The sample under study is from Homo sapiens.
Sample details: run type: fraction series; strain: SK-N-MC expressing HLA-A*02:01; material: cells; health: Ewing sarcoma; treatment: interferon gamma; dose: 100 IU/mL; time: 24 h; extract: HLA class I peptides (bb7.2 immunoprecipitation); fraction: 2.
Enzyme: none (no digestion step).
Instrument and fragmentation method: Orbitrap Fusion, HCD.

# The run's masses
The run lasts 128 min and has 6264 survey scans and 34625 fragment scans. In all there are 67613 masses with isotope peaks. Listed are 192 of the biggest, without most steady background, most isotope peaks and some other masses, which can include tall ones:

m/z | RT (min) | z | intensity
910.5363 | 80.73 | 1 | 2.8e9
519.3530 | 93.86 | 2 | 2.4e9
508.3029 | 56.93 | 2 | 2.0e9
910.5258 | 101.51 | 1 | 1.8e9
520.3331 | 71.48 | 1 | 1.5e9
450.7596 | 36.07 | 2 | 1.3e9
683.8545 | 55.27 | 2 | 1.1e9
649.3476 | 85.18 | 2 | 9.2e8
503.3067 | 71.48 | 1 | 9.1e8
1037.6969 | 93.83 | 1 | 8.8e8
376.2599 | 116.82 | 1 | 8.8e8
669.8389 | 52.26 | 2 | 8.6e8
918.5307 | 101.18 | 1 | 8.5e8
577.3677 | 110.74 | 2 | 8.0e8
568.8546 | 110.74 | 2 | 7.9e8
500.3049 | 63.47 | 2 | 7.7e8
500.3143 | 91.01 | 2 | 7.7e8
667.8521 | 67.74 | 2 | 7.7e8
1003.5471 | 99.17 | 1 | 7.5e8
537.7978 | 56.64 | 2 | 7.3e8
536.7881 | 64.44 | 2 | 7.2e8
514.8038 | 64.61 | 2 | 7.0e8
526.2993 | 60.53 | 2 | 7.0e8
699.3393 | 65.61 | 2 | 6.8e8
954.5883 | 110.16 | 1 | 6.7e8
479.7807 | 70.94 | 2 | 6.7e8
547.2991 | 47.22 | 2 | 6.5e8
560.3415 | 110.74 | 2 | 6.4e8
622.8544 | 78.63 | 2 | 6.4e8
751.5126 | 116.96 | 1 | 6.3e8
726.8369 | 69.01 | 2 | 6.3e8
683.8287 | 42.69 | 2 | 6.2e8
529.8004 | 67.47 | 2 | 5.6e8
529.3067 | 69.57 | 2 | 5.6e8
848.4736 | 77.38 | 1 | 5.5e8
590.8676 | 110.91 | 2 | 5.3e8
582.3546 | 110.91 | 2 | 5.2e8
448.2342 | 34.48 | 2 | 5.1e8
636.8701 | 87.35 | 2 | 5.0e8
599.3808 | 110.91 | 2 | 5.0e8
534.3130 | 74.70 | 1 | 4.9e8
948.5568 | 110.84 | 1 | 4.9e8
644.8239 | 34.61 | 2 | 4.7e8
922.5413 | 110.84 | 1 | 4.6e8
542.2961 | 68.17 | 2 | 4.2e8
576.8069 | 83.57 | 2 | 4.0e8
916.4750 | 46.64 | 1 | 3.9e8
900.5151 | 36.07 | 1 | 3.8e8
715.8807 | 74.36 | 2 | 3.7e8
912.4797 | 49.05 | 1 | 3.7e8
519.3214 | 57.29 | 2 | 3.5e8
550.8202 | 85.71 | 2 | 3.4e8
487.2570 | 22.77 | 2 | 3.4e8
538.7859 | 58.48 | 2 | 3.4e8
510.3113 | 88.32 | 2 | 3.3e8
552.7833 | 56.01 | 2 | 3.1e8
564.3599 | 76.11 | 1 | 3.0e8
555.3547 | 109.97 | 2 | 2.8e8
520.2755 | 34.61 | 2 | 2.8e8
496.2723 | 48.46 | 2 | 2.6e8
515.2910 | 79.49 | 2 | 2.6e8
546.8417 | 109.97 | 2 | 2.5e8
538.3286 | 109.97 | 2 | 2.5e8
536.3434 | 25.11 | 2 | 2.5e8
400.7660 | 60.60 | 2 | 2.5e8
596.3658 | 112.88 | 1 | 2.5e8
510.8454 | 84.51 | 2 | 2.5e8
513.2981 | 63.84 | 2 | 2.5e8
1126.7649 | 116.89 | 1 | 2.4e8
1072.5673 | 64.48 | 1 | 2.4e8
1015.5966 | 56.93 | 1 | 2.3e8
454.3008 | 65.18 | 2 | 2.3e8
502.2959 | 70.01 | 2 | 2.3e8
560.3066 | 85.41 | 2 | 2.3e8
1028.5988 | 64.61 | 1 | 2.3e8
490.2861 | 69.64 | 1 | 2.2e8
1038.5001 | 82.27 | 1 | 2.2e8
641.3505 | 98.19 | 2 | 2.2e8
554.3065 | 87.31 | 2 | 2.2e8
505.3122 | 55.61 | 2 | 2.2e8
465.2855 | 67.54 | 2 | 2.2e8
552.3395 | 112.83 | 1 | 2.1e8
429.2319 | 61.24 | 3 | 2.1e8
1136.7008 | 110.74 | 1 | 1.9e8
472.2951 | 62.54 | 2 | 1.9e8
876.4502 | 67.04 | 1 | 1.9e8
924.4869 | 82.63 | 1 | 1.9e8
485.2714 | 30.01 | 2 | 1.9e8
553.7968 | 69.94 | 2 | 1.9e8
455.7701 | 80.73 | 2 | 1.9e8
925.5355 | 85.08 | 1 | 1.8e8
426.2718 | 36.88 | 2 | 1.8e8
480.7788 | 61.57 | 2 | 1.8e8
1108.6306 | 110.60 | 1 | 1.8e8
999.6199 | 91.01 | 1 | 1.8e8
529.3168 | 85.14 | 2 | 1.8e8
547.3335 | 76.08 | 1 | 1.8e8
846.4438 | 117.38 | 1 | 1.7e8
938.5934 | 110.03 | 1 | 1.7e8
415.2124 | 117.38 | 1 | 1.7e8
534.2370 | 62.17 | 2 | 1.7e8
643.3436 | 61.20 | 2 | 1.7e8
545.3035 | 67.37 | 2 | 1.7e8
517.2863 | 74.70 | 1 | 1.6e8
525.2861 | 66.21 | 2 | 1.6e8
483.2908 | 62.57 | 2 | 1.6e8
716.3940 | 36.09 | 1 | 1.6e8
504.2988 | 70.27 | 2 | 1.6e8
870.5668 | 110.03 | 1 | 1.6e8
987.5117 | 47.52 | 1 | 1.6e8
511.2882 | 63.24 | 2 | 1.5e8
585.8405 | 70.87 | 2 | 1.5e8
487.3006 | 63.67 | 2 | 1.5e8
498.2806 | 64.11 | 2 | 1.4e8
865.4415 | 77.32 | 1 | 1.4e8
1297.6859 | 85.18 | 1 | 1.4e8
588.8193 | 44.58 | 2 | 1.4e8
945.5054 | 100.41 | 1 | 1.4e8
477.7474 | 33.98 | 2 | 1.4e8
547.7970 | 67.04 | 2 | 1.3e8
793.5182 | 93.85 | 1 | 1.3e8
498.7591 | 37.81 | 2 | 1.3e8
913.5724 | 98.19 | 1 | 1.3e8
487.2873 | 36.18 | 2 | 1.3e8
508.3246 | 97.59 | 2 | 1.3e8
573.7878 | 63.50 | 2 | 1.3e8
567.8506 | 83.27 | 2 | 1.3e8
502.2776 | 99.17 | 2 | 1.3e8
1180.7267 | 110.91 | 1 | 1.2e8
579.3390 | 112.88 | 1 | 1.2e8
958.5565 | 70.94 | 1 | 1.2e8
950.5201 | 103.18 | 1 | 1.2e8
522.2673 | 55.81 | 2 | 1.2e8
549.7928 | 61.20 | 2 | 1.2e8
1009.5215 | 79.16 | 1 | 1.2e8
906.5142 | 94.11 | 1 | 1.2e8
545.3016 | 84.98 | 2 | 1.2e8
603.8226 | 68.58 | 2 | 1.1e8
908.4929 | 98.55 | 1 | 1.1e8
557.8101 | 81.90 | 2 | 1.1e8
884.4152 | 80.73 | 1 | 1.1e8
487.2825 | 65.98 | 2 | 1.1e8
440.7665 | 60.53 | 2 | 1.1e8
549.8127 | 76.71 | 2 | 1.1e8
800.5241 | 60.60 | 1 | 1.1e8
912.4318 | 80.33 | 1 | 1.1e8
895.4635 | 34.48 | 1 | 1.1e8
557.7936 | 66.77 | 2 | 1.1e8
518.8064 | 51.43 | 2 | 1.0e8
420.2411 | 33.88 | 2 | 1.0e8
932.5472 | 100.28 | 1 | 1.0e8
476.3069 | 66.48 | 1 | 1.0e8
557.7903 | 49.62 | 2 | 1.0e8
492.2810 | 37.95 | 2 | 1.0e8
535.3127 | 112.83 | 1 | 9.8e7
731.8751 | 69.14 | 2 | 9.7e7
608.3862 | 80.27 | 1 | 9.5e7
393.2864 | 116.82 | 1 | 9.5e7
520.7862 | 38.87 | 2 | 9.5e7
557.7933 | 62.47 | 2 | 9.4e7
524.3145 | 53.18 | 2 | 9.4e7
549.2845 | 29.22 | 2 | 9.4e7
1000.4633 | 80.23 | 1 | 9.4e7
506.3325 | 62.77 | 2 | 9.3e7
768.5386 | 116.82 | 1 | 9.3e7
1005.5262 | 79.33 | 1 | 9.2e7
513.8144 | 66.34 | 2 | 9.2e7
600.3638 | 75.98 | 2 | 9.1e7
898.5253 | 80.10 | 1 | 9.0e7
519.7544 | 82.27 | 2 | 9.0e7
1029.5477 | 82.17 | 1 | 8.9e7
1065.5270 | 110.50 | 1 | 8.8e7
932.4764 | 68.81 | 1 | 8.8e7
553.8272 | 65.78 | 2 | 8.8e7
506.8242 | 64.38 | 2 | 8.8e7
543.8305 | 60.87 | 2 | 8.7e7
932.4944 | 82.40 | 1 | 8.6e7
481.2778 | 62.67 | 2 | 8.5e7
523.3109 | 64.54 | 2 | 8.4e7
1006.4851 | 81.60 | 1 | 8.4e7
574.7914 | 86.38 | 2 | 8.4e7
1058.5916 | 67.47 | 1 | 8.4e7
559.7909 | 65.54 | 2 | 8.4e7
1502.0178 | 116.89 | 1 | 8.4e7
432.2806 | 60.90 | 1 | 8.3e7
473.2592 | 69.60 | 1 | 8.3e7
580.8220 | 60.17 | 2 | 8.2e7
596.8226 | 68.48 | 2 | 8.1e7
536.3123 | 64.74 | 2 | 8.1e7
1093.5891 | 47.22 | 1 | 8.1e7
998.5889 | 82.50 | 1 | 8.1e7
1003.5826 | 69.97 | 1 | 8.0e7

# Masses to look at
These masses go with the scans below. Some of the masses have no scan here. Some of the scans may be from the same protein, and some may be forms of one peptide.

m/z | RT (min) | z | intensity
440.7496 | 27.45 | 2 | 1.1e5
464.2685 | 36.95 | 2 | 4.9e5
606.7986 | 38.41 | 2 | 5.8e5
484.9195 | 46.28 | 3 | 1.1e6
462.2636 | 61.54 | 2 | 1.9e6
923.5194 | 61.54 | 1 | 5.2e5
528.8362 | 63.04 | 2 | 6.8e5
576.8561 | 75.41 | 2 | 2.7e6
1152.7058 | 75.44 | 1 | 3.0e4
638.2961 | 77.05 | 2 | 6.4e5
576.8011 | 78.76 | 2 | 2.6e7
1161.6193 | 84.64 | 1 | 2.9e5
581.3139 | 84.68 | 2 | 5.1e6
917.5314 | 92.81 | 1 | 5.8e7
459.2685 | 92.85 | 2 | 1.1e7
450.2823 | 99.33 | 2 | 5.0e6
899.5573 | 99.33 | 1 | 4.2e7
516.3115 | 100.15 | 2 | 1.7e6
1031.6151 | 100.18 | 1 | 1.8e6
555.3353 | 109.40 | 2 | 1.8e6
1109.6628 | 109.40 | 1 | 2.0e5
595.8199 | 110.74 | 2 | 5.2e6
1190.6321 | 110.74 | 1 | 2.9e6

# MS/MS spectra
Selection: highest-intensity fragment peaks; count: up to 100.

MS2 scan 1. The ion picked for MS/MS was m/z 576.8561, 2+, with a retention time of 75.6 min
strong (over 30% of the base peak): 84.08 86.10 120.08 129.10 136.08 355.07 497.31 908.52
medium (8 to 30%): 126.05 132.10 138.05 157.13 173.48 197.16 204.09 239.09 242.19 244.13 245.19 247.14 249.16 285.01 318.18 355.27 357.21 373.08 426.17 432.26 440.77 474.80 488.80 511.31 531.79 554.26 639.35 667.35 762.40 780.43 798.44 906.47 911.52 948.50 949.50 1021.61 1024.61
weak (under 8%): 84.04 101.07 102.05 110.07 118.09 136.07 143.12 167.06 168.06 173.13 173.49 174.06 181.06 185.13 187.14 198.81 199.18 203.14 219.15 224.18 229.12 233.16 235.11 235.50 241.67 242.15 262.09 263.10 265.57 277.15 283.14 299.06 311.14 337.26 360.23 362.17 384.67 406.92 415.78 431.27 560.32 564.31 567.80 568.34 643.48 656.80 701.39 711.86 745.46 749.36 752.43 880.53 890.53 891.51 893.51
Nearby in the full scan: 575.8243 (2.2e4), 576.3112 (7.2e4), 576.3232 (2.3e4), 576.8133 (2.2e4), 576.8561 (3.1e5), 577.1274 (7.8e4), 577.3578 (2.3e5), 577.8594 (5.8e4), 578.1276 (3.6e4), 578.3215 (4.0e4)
Fragment matches:
86.10: immonium L/I
136.08: immonium Y
84.08: immonium K-NH3
908.52: b7
120.08: immonium F
245.19: y2
132.10: y1
511.31: b8^2+
1021.61: b8
911.52: y7
1024.61: y8
355.27: b3
554.26: KDFY internal
780.43: y6-H2O
242.19: b2
426.17: DFY internal
798.44: y6
357.21: IKD internal
893.51: y7-H2O
880.53: a7
337.26: b3-H2O
745.46: b6
224.18: b2-H2O
568.34: precursor-NH3^2+
Shortlist:
  KIIKDFYLL (firm)

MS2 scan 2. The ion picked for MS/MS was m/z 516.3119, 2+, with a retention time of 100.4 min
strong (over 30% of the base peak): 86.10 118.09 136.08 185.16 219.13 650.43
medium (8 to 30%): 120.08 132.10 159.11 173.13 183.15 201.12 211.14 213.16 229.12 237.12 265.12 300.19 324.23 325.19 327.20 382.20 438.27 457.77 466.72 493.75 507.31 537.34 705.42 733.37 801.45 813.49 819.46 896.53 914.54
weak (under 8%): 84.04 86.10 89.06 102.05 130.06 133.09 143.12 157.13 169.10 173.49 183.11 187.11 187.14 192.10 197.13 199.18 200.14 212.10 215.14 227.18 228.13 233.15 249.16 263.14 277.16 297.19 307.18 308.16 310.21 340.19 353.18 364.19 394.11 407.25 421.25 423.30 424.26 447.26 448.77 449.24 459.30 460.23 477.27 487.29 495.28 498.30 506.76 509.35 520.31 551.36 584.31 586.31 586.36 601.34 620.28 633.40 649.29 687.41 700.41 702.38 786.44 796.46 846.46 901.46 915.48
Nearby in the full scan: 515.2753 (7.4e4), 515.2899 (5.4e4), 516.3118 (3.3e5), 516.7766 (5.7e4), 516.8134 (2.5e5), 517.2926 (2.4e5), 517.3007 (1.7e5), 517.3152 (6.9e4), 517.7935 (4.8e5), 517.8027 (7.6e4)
Fragment matches:
86.10: immonium L/I
219.13: y2
118.09: y1
136.08: immonium Y
185.16: a2
650.43: b6
813.49: b7
213.16: b2
211.14: PL internal
382.20: y3
537.34: b5
325.19: INP internal
507.31: precursor-H2O^2+
914.54: b8
183.15: PL-CO internal
327.20: b3
801.45: y7-H2O
324.23: PLL internal
265.12: YT internal
438.27: INPL internal
896.53: b8-H2O
201.12: y2-H2O
705.42: y6
819.46: y7
237.12: YT-CO internal
212.10: NP internal
687.41: y6-H2O
228.13: IN internal
199.18: LL-CO internal
424.26: b4
495.28: y4
364.19: y3-H2O
477.27: y4-H2O
796.46: b7-NH3
633.40: b6-NH3
509.35: a5
487.29: PLLY internal
227.18: LL internal
277.16: LY internal
249.16: LY-CO internal
520.31: b5-NH3
200.14: IN-CO internal
Shortlist:
  VINPLLYTV (firm)

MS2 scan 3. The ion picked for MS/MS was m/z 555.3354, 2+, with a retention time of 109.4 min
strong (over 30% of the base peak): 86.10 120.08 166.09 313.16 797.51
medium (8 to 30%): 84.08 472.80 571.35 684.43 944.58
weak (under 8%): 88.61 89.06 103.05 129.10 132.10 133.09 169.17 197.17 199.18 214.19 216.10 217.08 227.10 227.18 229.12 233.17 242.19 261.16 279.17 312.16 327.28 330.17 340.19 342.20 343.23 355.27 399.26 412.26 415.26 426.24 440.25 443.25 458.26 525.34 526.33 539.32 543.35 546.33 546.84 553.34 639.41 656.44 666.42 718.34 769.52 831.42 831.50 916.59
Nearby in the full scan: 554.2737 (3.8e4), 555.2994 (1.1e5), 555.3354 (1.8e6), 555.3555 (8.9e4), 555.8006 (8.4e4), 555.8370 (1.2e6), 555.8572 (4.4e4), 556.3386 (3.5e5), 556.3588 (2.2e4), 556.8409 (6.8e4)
Fragment matches:
120.08: immonium F
797.51: b7
313.16: y2
166.09: y1
86.10: immonium L/I
684.43: b6
944.58: b8
571.35: b5
84.08: immonium K-NH3
472.80: b8^2+
330.17: ITD internal
443.25: ITDI internal
656.44: a6
458.26: b4
399.26: b7^2+
769.52: a7
261.16: IF internal
543.35: a5
426.24: y3
233.17: IF-CO internal
539.32: y4
553.34: b5-H2O
214.19: a2
343.23: b3
666.42: b6-H2O
199.18: II-CO internal
227.18: II internal
242.19: b2
440.25: b4-H2O
217.08: TD internal
229.12: DI internal
546.33: precursor-H2O^2+
916.59: a8
342.20: DII internal
312.16: ITD-H2O internal
Shortlist:
  KITDIIIFF (firm)

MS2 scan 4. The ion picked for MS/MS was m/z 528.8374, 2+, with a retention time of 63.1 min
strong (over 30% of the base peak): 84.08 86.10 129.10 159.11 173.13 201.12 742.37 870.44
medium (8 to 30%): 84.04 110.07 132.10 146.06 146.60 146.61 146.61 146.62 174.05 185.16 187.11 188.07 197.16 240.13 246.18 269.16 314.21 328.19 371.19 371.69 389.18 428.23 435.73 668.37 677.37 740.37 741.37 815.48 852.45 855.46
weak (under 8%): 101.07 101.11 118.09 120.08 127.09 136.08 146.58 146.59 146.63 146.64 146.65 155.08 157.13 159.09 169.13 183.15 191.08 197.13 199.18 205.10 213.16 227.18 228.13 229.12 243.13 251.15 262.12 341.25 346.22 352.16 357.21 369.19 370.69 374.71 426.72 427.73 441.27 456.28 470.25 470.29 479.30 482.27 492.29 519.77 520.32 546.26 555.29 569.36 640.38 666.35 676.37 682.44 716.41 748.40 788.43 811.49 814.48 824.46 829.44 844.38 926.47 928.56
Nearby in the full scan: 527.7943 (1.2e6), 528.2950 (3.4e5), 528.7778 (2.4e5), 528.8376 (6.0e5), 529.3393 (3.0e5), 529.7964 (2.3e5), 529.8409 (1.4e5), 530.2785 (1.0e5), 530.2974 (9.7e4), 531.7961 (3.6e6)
Fragment matches:
86.10: immonium L/I
84.08: immonium K-NH3
815.48: y7
84.04: immonium E-H2O
132.10: y1
520.32: precursor-NH3^2+
928.56: y8
569.36: b5
716.41: y6
243.13: y2-H2O
456.28: b4
101.11: a1
470.29: y4-H2O
341.25: b3
Shortlist:
  KIVDLVKEL (fair)

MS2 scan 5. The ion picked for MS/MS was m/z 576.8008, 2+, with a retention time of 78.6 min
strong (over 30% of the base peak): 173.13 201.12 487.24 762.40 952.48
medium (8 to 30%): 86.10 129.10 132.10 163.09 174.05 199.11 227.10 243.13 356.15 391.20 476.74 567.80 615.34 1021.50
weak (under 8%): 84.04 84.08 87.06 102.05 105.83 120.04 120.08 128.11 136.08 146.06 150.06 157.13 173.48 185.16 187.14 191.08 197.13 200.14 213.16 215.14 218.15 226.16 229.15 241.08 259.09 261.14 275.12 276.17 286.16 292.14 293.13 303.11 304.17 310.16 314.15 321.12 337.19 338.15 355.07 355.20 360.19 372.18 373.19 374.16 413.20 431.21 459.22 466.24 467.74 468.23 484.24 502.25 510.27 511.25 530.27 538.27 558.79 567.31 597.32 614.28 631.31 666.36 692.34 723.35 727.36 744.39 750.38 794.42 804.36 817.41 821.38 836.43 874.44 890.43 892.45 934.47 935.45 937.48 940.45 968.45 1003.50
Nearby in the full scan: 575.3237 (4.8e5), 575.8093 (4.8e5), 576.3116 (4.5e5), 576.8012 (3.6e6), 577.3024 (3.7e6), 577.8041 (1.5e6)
Fragment matches: none made
Shortlist: no reliable match

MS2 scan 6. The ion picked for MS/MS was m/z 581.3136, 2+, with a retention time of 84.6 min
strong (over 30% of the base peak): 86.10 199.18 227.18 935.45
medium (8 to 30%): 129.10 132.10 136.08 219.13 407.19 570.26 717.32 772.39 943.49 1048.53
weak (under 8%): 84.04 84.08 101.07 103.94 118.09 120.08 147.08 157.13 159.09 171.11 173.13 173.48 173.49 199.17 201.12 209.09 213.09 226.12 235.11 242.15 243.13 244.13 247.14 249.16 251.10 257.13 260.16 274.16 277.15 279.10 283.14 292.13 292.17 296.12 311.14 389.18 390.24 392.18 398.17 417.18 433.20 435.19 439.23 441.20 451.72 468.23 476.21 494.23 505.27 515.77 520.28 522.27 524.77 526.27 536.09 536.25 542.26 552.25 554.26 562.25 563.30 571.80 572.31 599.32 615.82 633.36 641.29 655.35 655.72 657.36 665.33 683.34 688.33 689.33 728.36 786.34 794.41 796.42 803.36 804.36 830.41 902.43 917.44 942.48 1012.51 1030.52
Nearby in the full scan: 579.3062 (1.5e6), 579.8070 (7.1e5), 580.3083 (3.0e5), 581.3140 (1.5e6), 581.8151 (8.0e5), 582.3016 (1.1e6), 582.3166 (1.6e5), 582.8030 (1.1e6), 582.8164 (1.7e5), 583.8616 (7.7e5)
Fragment matches:
935.45: y7
86.10: immonium L/I
199.18: a2
227.18: b2
136.08: immonium Y
570.26: YDKY internal
772.39: y6
219.13: y2
1048.53: y8
943.49: b7
132.10: y1
407.19: YDK internal
244.13: DK internal
120.08: immonium F
84.08: immonium K-NH3
1030.52: b8
657.36: y5
917.44: y7-H2O
283.14: YF-CO internal
554.26: DKYF internal
311.14: YF internal
249.16: LY-CO internal
572.31: precursor-H2O^2+
796.42: b6
468.23: y7^2+
526.27: KYFS internal
390.24: b3
201.12: y2-H2O
505.27: b4
515.77: b8^2+
398.17: YFS internal
1012.51: b8-H2O
235.11: FS internal
520.28: LYDK internal
524.77: y8^2+
251.10: YD-CO internal
277.15: LY internal
392.18: LYD internal
279.10: YD internal
439.23: KYF internal
633.36: b5
292.17: KY internal
Shortlist:
  ILYDKYFSL (firm)

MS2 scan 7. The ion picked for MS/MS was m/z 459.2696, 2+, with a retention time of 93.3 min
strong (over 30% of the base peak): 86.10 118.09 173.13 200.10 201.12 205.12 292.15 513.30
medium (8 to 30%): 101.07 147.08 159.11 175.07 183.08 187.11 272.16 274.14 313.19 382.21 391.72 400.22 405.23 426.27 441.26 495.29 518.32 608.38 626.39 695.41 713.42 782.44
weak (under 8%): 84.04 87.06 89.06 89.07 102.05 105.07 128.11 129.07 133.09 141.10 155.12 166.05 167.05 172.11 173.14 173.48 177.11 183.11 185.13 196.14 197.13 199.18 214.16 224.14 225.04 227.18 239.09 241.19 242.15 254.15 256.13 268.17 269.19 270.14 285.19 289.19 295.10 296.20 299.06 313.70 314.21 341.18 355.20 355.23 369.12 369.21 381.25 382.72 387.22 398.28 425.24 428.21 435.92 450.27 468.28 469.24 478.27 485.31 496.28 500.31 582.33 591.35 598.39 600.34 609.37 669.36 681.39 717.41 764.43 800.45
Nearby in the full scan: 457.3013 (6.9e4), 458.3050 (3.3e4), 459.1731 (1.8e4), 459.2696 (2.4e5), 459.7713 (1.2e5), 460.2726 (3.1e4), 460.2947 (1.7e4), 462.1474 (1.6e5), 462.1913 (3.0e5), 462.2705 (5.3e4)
Fragment matches:
173.13: a2
86.10: immonium L/I
201.12: b2
118.09: y1
200.10: AQ internal
205.12: y2
292.15: y3
513.30: b5
400.22: b4
175.07: SS internal
313.19: IAQ internal
626.39: b6
495.29: b5-H2O
405.23: y4
187.11: y2-H2O
518.32: y5
272.16: b3
147.08: SS-CO internal
782.44: b8-H2O
713.42: b7
608.38: b6-H2O
101.07: immonium Q
274.14: y3-H2O
426.27: IAQI internal
382.21: b4-H2O
695.41: b7-H2O
717.41: y7
199.18: II-CO internal
84.04: immonium Q-NH3
800.45: b8
496.28: b5-NH3
214.16: QI-CO internal
485.31: a5
242.15: QI internal
227.18: II internal
183.11: b2-H2O
296.20: IIS-H2O internal
387.22: y4-H2O
254.15: b3-H2O
450.27: precursor-H2O^2+
314.21: IIS internal
355.23: QII internal
598.39: a6
185.13: IA internal
500.31: y5-H2O
172.11: AQ-CO internal
Shortlist:
  SIAQIISSV (firm)

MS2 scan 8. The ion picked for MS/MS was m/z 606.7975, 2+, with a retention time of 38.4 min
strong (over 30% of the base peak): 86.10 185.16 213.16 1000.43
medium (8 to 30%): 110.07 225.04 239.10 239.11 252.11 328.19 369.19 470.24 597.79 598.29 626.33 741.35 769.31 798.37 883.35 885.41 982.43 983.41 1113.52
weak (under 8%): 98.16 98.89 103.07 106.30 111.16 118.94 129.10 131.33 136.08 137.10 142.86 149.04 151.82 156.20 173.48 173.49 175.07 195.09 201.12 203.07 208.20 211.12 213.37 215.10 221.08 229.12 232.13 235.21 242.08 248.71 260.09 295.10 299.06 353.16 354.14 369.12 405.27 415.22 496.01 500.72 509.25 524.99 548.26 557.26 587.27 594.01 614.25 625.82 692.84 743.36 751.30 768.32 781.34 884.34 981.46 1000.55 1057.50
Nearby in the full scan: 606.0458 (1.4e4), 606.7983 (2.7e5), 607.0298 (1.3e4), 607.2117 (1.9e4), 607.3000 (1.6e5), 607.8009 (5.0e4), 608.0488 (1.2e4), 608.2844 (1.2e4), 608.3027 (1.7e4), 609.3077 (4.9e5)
Fragment matches:
1000.43: y10
185.16: a2
213.16: b2
86.10: immonium L/I
885.41: y9
369.19: y3
470.24: y4
110.07: immonium H
1113.52: y11
598.29: precursor-NH3^2+
798.37: y8
626.33: y6
328.19: b3
982.43: y10-H2O
983.41: y10-NH3
239.11: TH internal
741.35: y7
597.79: precursor-H2O^2+
252.11: HN internal
548.26: b11^2+
232.13: y2
229.12: LD internal
743.36: b8
557.26: y11^2+
353.16: THN internal
215.10: y2-NH3
415.22: b4
203.07: DS internal
500.72: y10^2+
260.09: DSG internal
981.46: b10
175.07: DS-CO internal
587.27: b6
201.12: VT internal
781.34: y8-NH3
211.12: TH-CO internal
242.08: DSG-H2O internal
Shortlist:
  VLDSGDGVTHNV (firm)

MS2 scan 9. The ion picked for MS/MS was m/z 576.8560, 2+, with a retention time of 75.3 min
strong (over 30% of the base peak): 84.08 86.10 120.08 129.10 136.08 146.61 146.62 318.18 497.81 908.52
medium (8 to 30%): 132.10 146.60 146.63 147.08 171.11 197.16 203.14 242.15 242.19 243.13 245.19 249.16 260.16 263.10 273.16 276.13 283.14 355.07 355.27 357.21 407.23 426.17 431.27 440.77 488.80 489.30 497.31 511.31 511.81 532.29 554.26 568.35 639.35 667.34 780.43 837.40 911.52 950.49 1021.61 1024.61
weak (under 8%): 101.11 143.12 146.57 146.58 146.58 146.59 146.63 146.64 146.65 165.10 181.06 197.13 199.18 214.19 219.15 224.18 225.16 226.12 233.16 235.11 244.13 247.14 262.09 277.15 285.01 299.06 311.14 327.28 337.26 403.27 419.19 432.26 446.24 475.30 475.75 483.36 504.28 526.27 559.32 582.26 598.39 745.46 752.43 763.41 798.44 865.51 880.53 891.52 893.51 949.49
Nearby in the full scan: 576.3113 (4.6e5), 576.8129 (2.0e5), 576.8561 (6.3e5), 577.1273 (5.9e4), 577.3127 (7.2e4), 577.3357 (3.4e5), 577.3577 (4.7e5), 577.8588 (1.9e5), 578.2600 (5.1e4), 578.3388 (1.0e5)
Same precursor as scan 1 and at about the same time. Shared peaks include scan 1's b7, b8, b8^2+, y1, y2, y6, y7 and y8.
Fragment matches:
86.10: immonium L/I
84.08: immonium K-NH3
120.08: immonium F
136.08: immonium Y
908.52: b7
245.19: y2
132.10: y1
1021.61: b8
355.27: b3
511.31: b8^2+
780.43: y6-H2O
911.52: y7
426.17: DFY internal
242.19: b2
1024.61: y8
554.26: KDFY internal
568.35: precursor-NH3^2+
357.21: IKD internal
337.26: b3-H2O
504.28: IKDF internal
225.16: b2-NH3
327.28: a3
745.46: b6
224.18: b2-H2O
598.39: b5
880.53: a7
214.19: a2
798.44: y6
483.36: b4
101.11: a1
893.51: y7-H2O
Shortlist:
  KIIKDFYLL (firm)

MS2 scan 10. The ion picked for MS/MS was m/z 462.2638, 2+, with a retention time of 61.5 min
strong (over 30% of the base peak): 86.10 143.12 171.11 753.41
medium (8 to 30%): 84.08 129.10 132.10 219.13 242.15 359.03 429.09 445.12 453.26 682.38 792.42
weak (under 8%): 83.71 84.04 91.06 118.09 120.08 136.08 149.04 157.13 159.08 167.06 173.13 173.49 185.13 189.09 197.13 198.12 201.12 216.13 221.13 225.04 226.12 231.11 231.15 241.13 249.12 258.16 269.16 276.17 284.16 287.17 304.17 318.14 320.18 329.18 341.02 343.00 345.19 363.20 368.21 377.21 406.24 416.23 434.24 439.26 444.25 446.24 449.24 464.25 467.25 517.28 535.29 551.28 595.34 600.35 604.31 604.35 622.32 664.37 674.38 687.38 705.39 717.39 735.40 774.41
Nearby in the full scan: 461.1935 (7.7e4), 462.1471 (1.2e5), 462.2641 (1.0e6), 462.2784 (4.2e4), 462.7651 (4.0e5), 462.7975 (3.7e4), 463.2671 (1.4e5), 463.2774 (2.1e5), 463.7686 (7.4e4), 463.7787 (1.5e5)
Fragment matches:
143.12: a2
753.41: y7
86.10: immonium L/I
171.11: b2
682.38: y6
132.10: y1
84.08: immonium K-NH3
219.13: y2
792.42: b8
242.15: b3
453.26: precursor-H2O^2+
434.24: ASKF internal
705.39: b7
216.13: SK internal
595.34: y5
377.21: y7^2+
735.40: y7-H2O
120.08: immonium F
774.41: b8-H2O
287.17: ASK internal
185.13: LA internal
345.19: SKF-H2O internal
363.20: SKF internal
464.25: SKFT internal
157.13: LA-CO internal
467.25: y4
269.16: ASK-H2O internal
201.12: y2-H2O
329.18: b4
249.12: FT internal
159.08: AS internal
664.37: y6-H2O
189.09: TS internal
198.12: SK-H2O internal
221.13: FT-CO internal
320.18: y3
231.11: FT-H2O internal
687.38: b7-H2O
604.35: b6
449.24: y4-H2O
276.17: KF internal
368.21: y7-H2O^2+
Shortlist:
  GLASKFTSL (firm)

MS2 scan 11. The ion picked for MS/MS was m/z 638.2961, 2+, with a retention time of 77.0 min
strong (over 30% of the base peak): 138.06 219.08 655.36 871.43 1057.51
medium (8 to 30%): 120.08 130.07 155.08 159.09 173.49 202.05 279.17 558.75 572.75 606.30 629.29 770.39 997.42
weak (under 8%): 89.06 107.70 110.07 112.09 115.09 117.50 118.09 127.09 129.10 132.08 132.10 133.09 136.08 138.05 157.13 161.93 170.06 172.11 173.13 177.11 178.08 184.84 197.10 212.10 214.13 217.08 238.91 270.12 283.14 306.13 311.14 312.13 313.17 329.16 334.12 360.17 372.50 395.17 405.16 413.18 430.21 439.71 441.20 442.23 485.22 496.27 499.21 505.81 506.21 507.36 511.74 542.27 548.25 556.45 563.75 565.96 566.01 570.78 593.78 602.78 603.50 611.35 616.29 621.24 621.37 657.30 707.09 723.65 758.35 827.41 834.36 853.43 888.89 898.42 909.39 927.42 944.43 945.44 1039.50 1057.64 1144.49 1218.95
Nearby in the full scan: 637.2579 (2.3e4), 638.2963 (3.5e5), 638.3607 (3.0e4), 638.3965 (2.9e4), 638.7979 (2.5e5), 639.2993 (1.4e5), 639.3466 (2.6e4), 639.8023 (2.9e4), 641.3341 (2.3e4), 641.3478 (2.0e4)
Fragment matches:
1057.51: y8
871.43: y7
655.36: y5
219.08: b2
572.75: b9^2+
770.39: y6
159.09: immonium W
120.08: immonium F
629.29: precursor-H2O^2+
606.30: precursor-CH4SO^2+
997.42: b8
155.08: b2-CH4SO
279.17: y2
136.08: immonium Y
1039.50: y8-H2O
506.21: b4
405.16: b3
132.10: y1
834.36: b7
621.24: b5
602.78: y9^2+
499.21: b8^2+
430.21: TDGR internal
593.78: y9-H2O^2+
283.14: YF-CO internal
442.23: y3
853.43: y7-H2O
1144.49: b9
217.08: TD internal
306.13: M[Oxidation]W-CO internal
329.16: DGR internal
112.09: immonium R-NH3
570.78: y9-CH4SO^2+
311.14: YF internal
214.13: GR internal
334.12: M[Oxidation]W internal
Shortlist:
  AM[Oxidation]WTDGRYFL (firm)

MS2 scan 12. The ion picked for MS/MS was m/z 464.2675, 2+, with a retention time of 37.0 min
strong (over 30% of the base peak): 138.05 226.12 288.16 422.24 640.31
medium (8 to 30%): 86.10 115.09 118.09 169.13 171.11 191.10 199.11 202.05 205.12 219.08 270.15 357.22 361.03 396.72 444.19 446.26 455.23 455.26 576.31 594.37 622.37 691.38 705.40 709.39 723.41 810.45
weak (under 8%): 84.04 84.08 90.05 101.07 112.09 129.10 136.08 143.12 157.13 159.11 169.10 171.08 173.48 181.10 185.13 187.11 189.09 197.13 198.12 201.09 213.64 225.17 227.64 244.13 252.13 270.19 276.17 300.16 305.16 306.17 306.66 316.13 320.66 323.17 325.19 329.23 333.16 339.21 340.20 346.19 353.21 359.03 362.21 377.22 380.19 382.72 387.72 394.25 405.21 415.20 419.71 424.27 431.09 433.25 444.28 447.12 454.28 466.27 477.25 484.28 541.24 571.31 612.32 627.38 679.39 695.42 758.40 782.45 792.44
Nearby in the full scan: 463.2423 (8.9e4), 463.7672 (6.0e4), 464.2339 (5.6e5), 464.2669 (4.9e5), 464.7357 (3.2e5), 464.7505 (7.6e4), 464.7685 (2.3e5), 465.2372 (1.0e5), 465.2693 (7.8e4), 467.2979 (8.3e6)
Fragment matches:
288.16: y3-H2O
205.12: y2
723.41: b7
622.37: b6
396.72: b8-H2O^2+
357.22: b3
270.15: PAT internal
594.37: a6
455.26: precursor-H2O^2+
86.10: immonium L/I
118.09: y1
705.40: b7-H2O
810.45: b8
695.42: a7
792.44: b8-H2O
306.17: y3
276.17: b5^2+
353.21: b7-H2O^2+
187.11: y2-H2O
339.21: b3-H2O
340.20: b3-NH3
782.45: a8
227.64: b4^2+
362.21: b7^2+
454.28: b4
270.19: b2
252.13: PAT-H2O internal
112.09: immonium R-NH3
571.31: y6
329.23: a3
Shortlist:
  RISPPATSV (firm)
Probably co-isolated: AM[Oxidation]PQPVPTA, 2+, precursor 464.23. Ions: y1 90.05, y2 191.10, b2 219.08, b3 316.13, b4 444.19, y5 484.28, b5 541.24, b6 640.31, y7 709.39

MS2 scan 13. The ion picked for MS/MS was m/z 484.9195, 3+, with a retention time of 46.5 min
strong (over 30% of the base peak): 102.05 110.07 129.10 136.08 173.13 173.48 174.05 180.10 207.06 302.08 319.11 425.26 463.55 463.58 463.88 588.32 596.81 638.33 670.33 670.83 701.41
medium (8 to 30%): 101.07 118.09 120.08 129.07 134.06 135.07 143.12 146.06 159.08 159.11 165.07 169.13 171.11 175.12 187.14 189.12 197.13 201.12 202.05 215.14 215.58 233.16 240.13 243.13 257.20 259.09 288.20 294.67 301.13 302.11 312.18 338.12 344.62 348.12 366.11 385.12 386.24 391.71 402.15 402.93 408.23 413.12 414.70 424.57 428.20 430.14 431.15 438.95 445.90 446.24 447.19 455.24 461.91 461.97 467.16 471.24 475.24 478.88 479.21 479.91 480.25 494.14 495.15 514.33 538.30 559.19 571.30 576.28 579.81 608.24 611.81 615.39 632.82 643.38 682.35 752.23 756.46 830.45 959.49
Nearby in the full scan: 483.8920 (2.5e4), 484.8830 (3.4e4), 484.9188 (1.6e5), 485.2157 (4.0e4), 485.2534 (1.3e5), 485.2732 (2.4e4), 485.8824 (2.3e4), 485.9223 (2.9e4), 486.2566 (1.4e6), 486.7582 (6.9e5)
Fragment matches: none made
Shortlist: unknown

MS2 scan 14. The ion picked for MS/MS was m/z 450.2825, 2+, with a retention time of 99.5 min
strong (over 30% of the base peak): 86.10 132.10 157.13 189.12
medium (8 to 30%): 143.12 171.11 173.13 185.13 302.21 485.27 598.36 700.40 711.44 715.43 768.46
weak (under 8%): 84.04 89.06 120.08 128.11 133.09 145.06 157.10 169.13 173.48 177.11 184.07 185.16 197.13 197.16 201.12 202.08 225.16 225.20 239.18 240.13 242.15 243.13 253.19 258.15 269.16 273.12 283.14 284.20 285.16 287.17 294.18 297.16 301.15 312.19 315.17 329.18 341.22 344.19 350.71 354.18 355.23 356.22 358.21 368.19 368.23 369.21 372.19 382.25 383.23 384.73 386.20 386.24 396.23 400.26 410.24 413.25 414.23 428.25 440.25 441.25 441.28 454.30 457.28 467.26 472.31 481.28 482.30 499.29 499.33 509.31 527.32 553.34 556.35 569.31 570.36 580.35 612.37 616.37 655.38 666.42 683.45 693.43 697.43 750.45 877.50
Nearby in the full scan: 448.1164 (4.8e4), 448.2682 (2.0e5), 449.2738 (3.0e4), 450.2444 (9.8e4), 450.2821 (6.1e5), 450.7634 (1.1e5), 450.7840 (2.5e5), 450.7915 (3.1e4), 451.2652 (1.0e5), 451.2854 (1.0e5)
Fragment matches:
86.10: immonium L/I
189.12: y2
132.10: y1
157.13: a2
185.13: b2
598.36: b7
711.44: b8
302.21: y3
768.46: b9
171.11: y2-H2O
485.27: b6
715.43: y8
570.36: a7
315.17: GSGI internal
580.35: b7-H2O
467.26: b6-H2O
284.20: b3
428.25: b5
616.37: y7
693.43: b8-H2O
457.28: a6
400.26: a5
683.45: a8
341.22: b4
750.45: b9-H2O
184.07: GSG-H2O internal
258.15: SGI internal
410.24: b5-H2O
301.15: VGSG internal
697.43: y8-H2O
157.10: VG internal
202.08: GSG internal
145.06: GS internal
240.13: SGI-H2O internal
472.31: y5
441.28: precursor-H2O^2+
Shortlist:
  AIVGSGILGL (firm)

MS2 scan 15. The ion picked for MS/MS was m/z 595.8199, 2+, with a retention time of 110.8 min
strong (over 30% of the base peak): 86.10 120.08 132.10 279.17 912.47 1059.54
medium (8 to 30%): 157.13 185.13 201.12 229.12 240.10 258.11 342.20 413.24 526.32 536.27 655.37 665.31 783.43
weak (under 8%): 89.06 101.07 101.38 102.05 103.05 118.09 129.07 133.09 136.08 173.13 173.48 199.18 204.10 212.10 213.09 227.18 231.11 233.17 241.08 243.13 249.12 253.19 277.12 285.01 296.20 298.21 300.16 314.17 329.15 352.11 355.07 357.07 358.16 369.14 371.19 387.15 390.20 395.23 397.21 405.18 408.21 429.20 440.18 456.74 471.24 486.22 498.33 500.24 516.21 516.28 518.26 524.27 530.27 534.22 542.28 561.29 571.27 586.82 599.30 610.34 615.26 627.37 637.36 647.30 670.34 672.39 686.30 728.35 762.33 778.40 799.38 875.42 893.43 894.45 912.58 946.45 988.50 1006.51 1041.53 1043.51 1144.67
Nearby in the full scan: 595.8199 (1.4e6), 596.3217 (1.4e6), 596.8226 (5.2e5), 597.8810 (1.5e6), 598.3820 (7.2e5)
Fragment matches:
120.08: immonium F
912.47: b8
1059.54: b9
86.10: immonium L/I
132.10: y1
279.17: y2
157.13: a2
185.13: b2
655.37: b6
413.24: b4
536.27: y4
526.32: b5
783.43: b7
258.11: EQ internal
240.10: EQ-H2O internal
665.31: y5
342.20: LLD internal
201.12: LD-CO internal
229.12: LD internal
102.05: immonium E
298.21: b3
408.21: y3
1006.51: y8
243.13: LE internal
498.33: a5
518.26: y4-H2O
358.16: DLE internal
369.14: EQE-H2O internal
894.45: b8-H2O
893.43: y7
471.24: LDLE internal
647.30: y5-H2O
1041.53: b9-H2O
586.82: precursor-H2O^2+
778.40: y6
249.12: EF-CO internal
875.42: y7-H2O
627.37: a6
101.07: immonium Q
405.18: QEF internal
486.22: DLEQ internal
387.15: EQE internal
637.36: b6-H2O
277.12: EF internal
500.24: LEQE internal
371.19: LEQ internal
390.20: y3-H2O
199.18: LL-CO internal
227.18: LL internal
395.23: b4-H2O
988.50: y8-H2O
534.22: EQEF internal
Shortlist:
  ALLDLEQEFL (firm)

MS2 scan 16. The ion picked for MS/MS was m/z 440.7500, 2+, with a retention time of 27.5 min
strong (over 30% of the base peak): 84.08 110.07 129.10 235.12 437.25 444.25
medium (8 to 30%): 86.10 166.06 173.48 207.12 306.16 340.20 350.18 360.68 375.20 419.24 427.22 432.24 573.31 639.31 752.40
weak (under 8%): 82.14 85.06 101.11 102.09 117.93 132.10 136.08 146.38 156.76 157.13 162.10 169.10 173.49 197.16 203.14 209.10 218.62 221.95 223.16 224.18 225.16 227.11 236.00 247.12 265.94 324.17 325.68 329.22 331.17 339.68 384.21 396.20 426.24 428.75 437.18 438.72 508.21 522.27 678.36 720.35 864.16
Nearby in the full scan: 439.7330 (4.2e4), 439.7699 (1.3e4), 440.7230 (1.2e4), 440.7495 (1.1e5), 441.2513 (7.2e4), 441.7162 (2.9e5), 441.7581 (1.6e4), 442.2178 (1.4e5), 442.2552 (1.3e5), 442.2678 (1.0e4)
Fragment matches:
84.08: immonium K-NH3
235.12: PH internal
437.25: y4
110.07: immonium H
444.25: b4
86.10: immonium L/I
207.12: PH-CO internal
340.20: y3
427.22: b4-NH3
375.20: b7^2+
432.24: precursor-NH3^2+
639.31: y6
419.24: y4-H2O
752.40: y7
306.16: PHA internal
209.10: HA internal
339.68: b6^2+
132.10: y1
224.18: b2-H2O
437.18: SDPH internal
678.36: b6
225.16: b2-NH3
331.17: b6-NH3^2+
426.24: b4-H2O
329.22: b3
203.14: y2
101.11: a1
Shortlist:
  KLSDPHAI (firm)

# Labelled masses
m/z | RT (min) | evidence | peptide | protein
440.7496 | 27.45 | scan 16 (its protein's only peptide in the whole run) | KLSDPHAI | SNAI2 (rests on one peptide)
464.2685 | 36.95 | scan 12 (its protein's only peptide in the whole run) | RISPPATSV | ZFAND6 (rests on one peptide)
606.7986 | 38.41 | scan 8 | VLDSGDGVTHNV | ACTA1 (or a close relative)
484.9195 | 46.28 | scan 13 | unknown | -
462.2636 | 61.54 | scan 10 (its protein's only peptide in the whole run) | GLASKFTSL | MPHOSPH10 (rests on one peptide)
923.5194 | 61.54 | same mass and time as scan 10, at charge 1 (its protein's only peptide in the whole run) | GLASKFTSL | MPHOSPH10 (rests on one peptide)
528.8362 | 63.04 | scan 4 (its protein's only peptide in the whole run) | KIVDLVKEL (uncertain) | SERPINA1, if the peptide is right (rests on one peptide)
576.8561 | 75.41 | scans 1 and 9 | KIIKDFYLL | TUBGCP4
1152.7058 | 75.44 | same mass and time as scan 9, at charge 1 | KIIKDFYLL | TUBGCP4
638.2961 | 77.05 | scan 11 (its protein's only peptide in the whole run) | AM[Oxidation]WTDGRYFL | XPNPEP1 (rests on one peptide)
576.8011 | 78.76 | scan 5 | unknown | -
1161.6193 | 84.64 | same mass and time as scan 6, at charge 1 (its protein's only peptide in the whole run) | ILYDKYFSL | AKAP10 (rests on one peptide)
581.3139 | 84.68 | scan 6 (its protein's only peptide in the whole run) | ILYDKYFSL | AKAP10 (rests on one peptide)
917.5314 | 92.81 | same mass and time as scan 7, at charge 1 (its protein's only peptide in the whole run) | SIAQIISSV | RREB1 (rests on one peptide)
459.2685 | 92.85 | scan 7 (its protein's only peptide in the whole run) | SIAQIISSV | RREB1 (rests on one peptide)
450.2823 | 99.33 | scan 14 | AIVGSGILGL | SLC38A2
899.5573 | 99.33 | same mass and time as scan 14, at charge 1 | AIVGSGILGL | SLC38A2
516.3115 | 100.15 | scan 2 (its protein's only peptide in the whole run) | VINPLLYTV | GPR39 (rests on one peptide)
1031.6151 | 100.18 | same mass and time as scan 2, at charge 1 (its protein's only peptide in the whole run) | VINPLLYTV | GPR39 (rests on one peptide)
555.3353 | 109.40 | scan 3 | KITDIIIFF | MYH10
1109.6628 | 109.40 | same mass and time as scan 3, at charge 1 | KITDIIIFF | MYH10
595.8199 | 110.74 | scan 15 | ALLDLEQEFL | TUBGCP4
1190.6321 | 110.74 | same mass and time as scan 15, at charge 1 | ALLDLEQEFL | TUBGCP4

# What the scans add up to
- Scans 1, 9 and 15: 2 peptides of Gamma-tubulin complex component 4 (TUBGCP4, Q9UGJ1). These scans cover residues 103-112 and 355-363 of its 667 residues.